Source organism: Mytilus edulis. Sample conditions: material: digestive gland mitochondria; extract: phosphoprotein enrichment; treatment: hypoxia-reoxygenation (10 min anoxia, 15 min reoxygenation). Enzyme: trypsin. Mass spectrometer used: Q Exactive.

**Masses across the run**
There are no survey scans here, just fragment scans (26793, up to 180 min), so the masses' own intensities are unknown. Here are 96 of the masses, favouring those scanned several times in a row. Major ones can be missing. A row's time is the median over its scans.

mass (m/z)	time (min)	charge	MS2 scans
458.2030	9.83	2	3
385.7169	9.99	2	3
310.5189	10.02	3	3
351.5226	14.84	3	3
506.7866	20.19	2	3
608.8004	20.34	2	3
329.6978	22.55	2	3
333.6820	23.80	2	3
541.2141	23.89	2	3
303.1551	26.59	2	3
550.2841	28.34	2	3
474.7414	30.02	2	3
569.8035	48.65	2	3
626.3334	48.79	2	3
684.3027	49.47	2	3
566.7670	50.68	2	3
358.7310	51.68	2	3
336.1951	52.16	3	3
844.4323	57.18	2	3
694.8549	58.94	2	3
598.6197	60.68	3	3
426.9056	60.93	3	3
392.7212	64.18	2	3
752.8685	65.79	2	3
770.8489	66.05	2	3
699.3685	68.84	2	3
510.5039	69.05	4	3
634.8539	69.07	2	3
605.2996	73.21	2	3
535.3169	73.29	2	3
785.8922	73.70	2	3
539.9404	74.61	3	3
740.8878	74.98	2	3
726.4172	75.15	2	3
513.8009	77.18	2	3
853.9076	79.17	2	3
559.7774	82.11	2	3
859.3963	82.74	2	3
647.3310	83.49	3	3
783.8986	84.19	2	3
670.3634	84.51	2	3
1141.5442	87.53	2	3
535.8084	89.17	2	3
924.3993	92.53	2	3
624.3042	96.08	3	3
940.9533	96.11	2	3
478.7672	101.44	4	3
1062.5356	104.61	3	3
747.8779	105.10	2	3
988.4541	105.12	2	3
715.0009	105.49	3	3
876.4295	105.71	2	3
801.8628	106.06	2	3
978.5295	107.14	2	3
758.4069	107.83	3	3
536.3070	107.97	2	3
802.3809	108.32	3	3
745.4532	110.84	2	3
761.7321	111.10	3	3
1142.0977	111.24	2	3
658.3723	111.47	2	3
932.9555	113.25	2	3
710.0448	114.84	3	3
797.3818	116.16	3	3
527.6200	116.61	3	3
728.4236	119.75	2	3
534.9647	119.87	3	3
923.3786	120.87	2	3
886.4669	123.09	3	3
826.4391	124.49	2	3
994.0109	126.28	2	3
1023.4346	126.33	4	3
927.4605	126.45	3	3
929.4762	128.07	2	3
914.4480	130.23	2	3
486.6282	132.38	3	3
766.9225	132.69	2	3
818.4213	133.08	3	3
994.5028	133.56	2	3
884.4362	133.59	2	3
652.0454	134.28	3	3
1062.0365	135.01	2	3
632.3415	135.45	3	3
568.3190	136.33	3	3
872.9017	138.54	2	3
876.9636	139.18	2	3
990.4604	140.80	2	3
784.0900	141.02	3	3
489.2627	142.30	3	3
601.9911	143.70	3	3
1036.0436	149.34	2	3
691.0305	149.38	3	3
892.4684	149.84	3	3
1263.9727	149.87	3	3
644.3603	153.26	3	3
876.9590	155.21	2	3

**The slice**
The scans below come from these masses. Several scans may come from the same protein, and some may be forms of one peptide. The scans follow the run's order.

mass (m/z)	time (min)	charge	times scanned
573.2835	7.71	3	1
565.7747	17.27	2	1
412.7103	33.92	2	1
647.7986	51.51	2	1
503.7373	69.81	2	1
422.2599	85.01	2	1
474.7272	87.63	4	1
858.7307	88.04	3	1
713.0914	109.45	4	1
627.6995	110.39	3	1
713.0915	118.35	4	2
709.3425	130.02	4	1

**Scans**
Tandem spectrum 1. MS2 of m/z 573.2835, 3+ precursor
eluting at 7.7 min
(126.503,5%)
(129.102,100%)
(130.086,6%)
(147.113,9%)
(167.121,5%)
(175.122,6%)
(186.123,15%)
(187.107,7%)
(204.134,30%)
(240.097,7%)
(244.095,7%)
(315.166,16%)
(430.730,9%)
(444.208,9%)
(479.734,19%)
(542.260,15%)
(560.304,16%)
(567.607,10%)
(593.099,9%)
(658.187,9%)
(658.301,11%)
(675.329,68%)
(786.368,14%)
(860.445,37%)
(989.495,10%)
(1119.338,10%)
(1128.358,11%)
Proposed sequence: none found

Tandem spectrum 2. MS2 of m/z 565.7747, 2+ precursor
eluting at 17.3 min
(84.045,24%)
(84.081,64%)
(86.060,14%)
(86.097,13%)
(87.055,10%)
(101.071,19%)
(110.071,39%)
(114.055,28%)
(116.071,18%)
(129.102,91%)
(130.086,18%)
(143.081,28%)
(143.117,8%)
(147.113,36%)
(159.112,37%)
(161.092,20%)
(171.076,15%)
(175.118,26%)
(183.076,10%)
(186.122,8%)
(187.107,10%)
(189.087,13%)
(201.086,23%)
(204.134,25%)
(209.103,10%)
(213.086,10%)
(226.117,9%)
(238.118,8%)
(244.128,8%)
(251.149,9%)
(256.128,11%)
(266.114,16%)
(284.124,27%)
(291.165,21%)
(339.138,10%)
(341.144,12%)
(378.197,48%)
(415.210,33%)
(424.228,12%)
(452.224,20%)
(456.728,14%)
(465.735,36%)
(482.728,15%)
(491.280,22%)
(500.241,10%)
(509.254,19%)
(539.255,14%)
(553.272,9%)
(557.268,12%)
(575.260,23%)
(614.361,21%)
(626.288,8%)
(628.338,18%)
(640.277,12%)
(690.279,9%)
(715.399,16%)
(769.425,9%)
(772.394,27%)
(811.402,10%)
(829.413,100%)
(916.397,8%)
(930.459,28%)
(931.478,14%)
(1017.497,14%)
Proposed sequence: (+42.01)-ASTGGSHLSSGK, 0.99
Ions assigned:
147.113  y1
204.134  y2
291.165  y3
378.197  y4
491.280  y5
628.338  y6
772.394  y8
829.413  y9
415.210  y9^2
930.459  y10
465.735  y10^2
1017.497  y11
509.254  y11^2
114.055  b1
201.086  b2
129.102  y1-18
130.086  y1-17
186.122  y2-18
187.107  y2-17
811.402  y9-18
456.728  y10-18^2
500.241  y11-18^2
183.076  b2-18
284.124  b3-18
341.144  b4-18
86.060  a1
161.092  int. ST-28
171.076  int. ST-18
189.087  int. ST
251.149  int. HL
339.138  int. GGSH
84.081  K-17 immonium
86.097  L/I immonium
110.071  H immonium

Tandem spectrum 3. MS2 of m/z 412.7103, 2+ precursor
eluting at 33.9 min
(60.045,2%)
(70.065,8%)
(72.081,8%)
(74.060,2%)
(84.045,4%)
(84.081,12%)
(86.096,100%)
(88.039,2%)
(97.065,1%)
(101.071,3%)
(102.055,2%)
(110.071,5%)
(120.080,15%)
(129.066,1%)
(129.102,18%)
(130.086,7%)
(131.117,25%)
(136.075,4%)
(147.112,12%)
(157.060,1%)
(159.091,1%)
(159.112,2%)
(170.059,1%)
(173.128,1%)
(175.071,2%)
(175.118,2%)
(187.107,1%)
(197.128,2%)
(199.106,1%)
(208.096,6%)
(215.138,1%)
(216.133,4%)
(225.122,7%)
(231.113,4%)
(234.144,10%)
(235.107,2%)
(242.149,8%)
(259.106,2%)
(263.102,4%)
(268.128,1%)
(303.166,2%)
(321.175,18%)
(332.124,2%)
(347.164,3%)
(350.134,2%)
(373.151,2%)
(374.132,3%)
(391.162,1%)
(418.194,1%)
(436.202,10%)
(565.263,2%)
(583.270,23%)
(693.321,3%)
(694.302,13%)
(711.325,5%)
Proposed sequence: LQFDSSK, 0.99
Ions assigned:
147.112  y1
234.144  y2
321.175  y3
436.202  y4
583.270  y5
711.325  y6
242.149  b2
129.102  y1-18
130.086  y1-17
216.133  y2-18
303.166  y3-18
418.194  y4-18
565.263  y5-18
693.321  y6-18
694.302  y6-17
347.164  y6-18^2
225.122  b2-17
157.060  int. SS-18
175.071  int. SS
235.107  int. FD-28
263.102  int. FD
332.124  int. FDS-18
350.134  int. FDS
391.162  int. QFD
60.045  S immonium
84.045  Q-17 immonium
84.081  K-17 immonium
86.096  L/I immonium
88.039  D immonium
101.071  Q immonium
120.080  F immonium

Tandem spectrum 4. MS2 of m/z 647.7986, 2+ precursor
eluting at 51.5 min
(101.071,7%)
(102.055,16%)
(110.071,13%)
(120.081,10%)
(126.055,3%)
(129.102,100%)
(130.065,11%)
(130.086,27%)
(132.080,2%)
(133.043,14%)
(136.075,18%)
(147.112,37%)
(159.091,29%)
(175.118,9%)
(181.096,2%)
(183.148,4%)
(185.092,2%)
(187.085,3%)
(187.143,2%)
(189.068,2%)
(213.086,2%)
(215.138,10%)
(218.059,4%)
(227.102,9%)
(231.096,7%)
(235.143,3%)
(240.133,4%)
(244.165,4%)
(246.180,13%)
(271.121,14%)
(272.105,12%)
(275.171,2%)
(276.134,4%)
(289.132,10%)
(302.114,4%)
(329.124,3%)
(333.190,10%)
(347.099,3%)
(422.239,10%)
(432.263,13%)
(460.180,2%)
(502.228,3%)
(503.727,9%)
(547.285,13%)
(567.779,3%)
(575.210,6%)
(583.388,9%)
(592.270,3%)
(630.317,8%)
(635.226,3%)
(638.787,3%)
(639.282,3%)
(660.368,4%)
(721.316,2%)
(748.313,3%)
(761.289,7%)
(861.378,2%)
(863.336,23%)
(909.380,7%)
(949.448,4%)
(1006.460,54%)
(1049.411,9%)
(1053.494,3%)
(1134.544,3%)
Proposed sequence: C(+57.02)KGC(+57.02)EIDWVK, 0.99
Ions assigned:
147.112  y1
246.180  y2
432.263  y3
547.285  y4
660.368  y5
949.448  y7
1006.460  y8
503.727  y8^2
1134.544  y9
567.779  y9^2
289.132  b2
635.226  b5
748.313  b6
863.336  b7
1049.411  b8
129.102  y1-18
130.086  y1-17
271.121  b2-18
272.105  b2-17
329.124  b3-17
133.043  a1
638.787  parent-18^2
639.282  parent-17^2
218.059  int. GC(+57.02)
302.114  int. DW
347.099  int. GC(+57.02)E
102.055  E immonium
159.091  W immonium

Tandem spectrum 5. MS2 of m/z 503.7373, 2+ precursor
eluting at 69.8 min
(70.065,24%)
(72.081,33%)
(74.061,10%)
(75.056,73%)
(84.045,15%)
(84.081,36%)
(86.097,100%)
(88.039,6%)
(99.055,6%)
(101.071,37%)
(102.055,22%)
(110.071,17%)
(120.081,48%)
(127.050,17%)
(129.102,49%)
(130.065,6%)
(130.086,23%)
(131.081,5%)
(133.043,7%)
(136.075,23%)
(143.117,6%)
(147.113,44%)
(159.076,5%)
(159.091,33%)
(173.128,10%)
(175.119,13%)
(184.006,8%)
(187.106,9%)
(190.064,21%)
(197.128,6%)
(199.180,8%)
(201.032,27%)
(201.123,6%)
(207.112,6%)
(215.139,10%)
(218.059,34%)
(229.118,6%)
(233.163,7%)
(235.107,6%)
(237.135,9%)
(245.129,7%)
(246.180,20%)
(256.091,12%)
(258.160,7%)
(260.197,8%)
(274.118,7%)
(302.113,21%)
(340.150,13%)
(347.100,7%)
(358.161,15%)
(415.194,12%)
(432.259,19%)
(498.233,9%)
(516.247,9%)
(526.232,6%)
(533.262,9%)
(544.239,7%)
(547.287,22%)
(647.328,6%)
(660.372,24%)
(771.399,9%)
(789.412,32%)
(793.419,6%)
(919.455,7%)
Relative to scan 4, the neutral mass is about 288.12 Da lighter. Recurring here: that scan's y1, y2, y3, y4 and y5. Moved by the same mass: that scan's b5 to 347.100 (b3 here).
Proposed sequence: GC(+57.02)EIDWVK, 0.99
Ions assigned:
147.113  y1
246.180  y2
432.259  y3
547.287  y4
660.372  y5
789.412  y6
218.059  b2
347.100  b3
129.102  y1-18
130.086  y1-17
771.399  y6-18
190.064  a2
340.150  int. EID-18
358.161  int. EID
415.194  int. IDW
544.239  int. EIDW
72.081  V immonium
84.045  E-18 immonium
84.081  K-17 immonium
86.097  L/I immonium
88.039  D immonium
102.055  E immonium
133.043  C(cam) immonium
159.091  W immonium

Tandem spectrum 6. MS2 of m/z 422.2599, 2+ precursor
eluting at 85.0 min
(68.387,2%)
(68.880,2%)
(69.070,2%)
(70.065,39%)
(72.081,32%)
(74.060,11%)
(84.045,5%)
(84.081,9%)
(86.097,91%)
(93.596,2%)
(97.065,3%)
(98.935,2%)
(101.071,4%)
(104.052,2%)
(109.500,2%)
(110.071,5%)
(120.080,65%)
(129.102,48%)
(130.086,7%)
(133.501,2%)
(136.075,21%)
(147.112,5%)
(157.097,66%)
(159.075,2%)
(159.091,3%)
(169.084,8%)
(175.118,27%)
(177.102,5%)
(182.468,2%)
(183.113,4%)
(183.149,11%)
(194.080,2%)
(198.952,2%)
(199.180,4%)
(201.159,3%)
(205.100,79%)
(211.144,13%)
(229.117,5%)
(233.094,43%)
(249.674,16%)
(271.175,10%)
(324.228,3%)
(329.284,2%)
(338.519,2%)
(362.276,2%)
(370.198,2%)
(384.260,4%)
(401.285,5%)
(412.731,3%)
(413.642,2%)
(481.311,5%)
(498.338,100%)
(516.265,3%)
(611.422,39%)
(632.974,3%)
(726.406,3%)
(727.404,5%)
Proposed sequence: TMLPLLR, 0.50
Ions assigned:
175.118  y1
401.285  y3
498.338  y4
249.674  y4^2
611.422  y5
233.094  b2
271.175  y2-17
384.260  y3-17
481.311  y4-17
74.060  a1
205.100  a2
183.149  int. LP-28
211.144  int. LP
324.228  int. LPL
70.065  P immonium
86.097  L/I immonium
104.052  M immonium

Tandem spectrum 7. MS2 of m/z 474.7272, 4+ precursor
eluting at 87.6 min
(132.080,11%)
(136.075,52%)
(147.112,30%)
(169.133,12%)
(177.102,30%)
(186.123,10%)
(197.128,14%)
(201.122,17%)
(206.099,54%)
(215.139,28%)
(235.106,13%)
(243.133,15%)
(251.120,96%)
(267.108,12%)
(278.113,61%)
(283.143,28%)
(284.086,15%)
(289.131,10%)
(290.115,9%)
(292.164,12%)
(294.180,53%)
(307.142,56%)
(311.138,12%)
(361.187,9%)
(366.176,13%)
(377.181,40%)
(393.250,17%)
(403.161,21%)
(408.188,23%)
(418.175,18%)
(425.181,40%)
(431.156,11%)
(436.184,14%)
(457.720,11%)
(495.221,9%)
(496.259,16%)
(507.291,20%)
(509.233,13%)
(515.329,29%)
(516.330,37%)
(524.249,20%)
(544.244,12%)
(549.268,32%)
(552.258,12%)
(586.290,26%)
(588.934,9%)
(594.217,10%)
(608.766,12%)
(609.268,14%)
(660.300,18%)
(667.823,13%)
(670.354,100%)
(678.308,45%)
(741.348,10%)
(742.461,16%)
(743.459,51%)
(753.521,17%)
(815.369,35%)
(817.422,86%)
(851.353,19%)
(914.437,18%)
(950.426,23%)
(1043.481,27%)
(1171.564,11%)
Proposed sequence: IEGDFYKEVHELEC(+57.02)K, 0.99
Ions assigned:
147.112  y1
307.142  y2
436.184  y3
549.268  y4
678.308  y5
815.369  y6
408.188  y6^2
914.437  y7
457.720  y7^2
1043.481  y8
1171.564  y9
586.290  y9^2
667.823  y10^2
243.133  b2
289.131  y2-18
290.115  y2-17
418.175  y3-18
660.300  y5-18
215.139  a2
366.176  int. EVH
403.161  int. LEC(+57.02)
495.221  int. EVHE
509.233  int. HELE
136.075  Y immonium
Probable second peptide in the scan: MFYNVFK [z=2] - y2 294.180, y3 393.250, y4 507.291, y5 670.354, y6 817.422

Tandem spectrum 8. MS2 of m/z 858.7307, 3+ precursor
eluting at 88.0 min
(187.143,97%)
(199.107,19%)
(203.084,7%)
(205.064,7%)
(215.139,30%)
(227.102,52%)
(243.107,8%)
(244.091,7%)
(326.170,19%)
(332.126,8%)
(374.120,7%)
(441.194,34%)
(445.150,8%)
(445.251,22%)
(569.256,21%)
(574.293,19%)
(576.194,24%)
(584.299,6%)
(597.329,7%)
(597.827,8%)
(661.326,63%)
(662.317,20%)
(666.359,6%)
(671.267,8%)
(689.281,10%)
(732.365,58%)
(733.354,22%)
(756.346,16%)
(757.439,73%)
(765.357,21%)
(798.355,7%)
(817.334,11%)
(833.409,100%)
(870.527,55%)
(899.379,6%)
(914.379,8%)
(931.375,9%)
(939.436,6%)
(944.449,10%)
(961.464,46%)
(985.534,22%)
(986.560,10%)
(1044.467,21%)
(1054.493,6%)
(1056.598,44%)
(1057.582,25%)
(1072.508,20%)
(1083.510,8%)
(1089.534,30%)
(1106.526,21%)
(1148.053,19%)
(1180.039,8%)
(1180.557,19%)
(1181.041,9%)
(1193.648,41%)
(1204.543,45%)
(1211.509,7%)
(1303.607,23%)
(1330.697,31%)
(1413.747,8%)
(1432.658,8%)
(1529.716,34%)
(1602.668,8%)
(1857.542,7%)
Proposed sequence: MAEEDIQNLPEVDQQTASENGVR as its M+1 isotope, 0.99
Ions assigned:
445.251  y4
574.293  y5
661.326  y6
732.365  y7
833.409  y8
961.464  y9
1089.534  y10
1204.543  y11
1303.607  y12
1432.658  y13
1529.716  y14
765.357  y14^2
203.084  b2
332.126  b3
576.194  b5
689.281  b6
817.334  b7
931.375  b8
1044.467  b9
944.449  y9-17
1072.508  y10-17
756.346  y14-18^2
671.267  b6-18
199.107  int. PE-28
227.102  int. PE
243.107  int. QN
244.091  int. DQ
326.170  int. PEV
374.120  int. EED
441.194  int. PEVD
569.256  int. PEVDQ

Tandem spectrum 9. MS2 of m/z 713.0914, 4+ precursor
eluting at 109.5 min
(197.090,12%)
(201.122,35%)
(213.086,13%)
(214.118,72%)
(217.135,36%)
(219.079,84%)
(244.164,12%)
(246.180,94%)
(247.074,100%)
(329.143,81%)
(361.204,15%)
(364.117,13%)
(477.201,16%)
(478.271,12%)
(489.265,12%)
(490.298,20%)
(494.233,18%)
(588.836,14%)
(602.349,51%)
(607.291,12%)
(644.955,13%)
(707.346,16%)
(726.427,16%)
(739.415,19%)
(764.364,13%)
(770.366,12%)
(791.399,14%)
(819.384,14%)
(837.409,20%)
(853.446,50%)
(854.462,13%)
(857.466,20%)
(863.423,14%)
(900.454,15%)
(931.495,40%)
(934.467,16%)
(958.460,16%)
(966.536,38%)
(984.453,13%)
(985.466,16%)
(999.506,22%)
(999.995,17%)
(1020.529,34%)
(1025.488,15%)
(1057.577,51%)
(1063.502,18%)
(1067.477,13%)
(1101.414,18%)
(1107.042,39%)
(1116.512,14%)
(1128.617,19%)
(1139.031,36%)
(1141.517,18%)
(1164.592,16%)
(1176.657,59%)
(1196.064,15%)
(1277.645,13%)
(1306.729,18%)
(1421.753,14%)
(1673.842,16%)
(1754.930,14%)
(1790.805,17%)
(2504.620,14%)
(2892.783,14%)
Proposed sequence: NVDMLSEM(+15.99)IQDHDEPILNHLQDVK, 0.85
Ions assigned:
246.180  y2
361.204  y3
489.265  y4
602.349  y5
739.415  y6
853.446  y7
966.536  y8
1176.657  y10
588.836  y10^2
1139.031  y19^2
214.118  b2
329.143  b3
1107.042  y19-64^2
197.090  b2-17
985.466  b9-64
364.117  int. SEM(+15.99)
477.201  int. LSEM(+15.99)
478.271  int. ILNH
494.233  int. IQDH

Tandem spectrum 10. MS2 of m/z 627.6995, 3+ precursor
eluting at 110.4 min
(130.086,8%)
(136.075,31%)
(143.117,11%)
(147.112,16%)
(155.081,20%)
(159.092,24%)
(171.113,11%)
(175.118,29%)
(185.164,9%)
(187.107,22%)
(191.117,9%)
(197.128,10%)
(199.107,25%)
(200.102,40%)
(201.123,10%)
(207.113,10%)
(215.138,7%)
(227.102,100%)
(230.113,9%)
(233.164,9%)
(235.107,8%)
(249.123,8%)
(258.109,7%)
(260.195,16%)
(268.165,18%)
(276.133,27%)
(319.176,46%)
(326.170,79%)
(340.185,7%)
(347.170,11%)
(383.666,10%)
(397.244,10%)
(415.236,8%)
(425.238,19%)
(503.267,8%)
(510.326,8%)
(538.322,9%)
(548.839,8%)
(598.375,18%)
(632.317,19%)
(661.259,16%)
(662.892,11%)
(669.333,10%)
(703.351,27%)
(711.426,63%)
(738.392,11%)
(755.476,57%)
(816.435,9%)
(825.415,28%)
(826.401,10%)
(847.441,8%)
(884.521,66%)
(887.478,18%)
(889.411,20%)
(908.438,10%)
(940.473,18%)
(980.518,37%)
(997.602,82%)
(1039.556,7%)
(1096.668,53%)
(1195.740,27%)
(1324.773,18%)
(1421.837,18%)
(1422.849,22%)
Proposed sequence: AGAFIPEVVLEKPELIR, 0.99
Ions assigned:
175.118  y1
755.476  y6
884.521  y7
997.602  y8
1096.668  y9
548.839  y9^2
1195.740  y10
598.375  y10^2
1324.773  y11
662.892  y11^2
1421.837  y12
711.426  y12^2
200.102  b3
347.170  b4
319.176  a4
276.133  int. GAF
326.170  int. PEV
340.185  int. IPE
425.238  int. PEVV
538.322  int. PEVVL
1422.849  y12 13C

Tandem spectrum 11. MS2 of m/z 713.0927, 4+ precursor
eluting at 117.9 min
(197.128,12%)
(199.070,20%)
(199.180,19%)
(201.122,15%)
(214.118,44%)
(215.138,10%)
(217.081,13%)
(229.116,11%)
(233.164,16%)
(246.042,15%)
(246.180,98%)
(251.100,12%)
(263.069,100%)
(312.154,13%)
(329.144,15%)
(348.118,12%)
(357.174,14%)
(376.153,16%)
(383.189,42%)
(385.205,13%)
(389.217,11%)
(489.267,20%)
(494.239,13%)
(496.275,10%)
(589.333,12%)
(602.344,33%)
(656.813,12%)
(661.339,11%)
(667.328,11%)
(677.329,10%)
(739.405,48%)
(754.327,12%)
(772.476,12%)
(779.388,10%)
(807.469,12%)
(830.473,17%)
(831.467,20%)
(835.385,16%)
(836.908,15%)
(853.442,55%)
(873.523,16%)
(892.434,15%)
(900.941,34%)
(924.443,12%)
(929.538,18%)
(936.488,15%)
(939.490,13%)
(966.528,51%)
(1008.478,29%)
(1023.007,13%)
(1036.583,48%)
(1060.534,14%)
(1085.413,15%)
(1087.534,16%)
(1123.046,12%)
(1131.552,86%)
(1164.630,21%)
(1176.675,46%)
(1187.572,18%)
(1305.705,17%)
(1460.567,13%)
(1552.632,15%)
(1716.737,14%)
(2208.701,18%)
Same precursor as scan 9, but 8 min later. A modification may sit on another residue here, which would move the fragments between the two sites. The peaks in common include scan 9's b3, y2, y4, y5, y6, y7, y8 and y10.
Proposed sequence: NVDM(+15.99)LSEMIQDHDEPILNHLQDVK, 0.95
Ions assigned:
246.180  y2
489.267  y4
602.344  y5
739.405  y6
853.442  y7
966.528  y8
1176.675  y10
1305.705  y11
779.388  y13^2
836.908  y14^2
900.941  y15^2
1023.007  y17^2
1087.534  y18^2
1187.572  y20^2
214.118  b2
329.144  b3
892.434  y15-17^2
348.118  int. SEM
357.174  int. IQD
376.153  int. DM(+15.99)L

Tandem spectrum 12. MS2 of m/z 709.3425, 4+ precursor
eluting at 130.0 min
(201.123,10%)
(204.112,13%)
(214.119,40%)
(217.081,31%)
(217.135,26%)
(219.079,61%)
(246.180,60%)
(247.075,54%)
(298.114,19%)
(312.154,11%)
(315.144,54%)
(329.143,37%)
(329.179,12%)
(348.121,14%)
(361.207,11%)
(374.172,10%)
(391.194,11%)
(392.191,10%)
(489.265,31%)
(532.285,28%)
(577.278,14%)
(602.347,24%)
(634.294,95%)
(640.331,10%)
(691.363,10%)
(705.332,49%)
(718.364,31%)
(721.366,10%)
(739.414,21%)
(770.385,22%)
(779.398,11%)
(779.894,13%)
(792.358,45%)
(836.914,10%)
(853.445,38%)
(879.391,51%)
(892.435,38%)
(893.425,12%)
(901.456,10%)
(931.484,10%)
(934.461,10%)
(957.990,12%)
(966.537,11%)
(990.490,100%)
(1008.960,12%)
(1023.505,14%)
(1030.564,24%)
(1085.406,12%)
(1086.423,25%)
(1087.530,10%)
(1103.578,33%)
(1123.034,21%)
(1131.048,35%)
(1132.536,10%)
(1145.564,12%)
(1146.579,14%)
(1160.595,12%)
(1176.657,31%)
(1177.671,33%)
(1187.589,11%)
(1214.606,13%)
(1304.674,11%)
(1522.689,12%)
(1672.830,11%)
Proposed sequence: NVDMLSEMIQDHDEPILNHLQDVK as its M+1 isotope, 0.98
Ions assigned:
246.180  y2
361.207  y3
489.265  y4
602.347  y5
739.414  y6
853.445  y7
966.537  y8
1176.657  y10
779.398  y13^2
1672.830  y14
836.914  y14^2
1087.530  y18^2
1131.048  y19^2
1187.589  y20^2
214.119  b2
329.143  b3
770.385  y13-18^2
892.435  y15-17^2
348.121  int. SEM
374.172  int. EMI
779.894  y13^2 13C

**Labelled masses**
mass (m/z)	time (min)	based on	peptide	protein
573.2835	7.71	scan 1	unknown	-
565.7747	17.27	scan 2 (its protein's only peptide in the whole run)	(+42.01)-ASTGGSHLSSGK	VPS33A (A0A8S3RD29) (rests on one peptide)
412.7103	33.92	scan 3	LQFDSSK	NAP1L1 (A0A8S3Q040)
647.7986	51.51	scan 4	C(+57.02)KGC(+57.02)EIDWVK	NAP1L1 (A0A8S3Q040)
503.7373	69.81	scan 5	GC(+57.02)EIDWVK	NAP1L1 (A0A8S3Q040)
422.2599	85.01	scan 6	TMLPLLR (only a guess)	BHMT (A0A8S3UHK0), if the peptide is right
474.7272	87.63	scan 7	IEGDFYKEVHELEC(+57.02)K	NAP1L1 (A0A8S3Q040)
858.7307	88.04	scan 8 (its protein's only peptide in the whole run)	MAEEDIQNLPEVDQQTASENGVR as its M+1 isotope	Translocating chain-associated membrane protein (A0A8S3SD12) (rests on one peptide)
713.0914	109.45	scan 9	NVDMLSEM(+15.99)IQDHDEPILNHLQDVK	NAP1L1 (A0A8S3Q040)
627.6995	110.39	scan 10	AGAFIPEVVLEKPELIR	BHMT (A0A8S3UHK0)
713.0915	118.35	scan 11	NVDM(+15.99)LSEMIQDHDEPILNHLQDVK	NAP1L1 (A0A8S3Q040)
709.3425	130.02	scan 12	NVDMLSEMIQDHDEPILNHLQDVK as its M+1 isotope	NAP1L1 (A0A8S3Q040)

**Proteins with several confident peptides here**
- Scans 3, 4, 5, 7, 9, 11 and 12: 5 peptides of NAP1L1 (MEDL_5331, A0A8S3Q040). These scans cover residues 85-106, 194-217 and 271-280 of its 406 residues.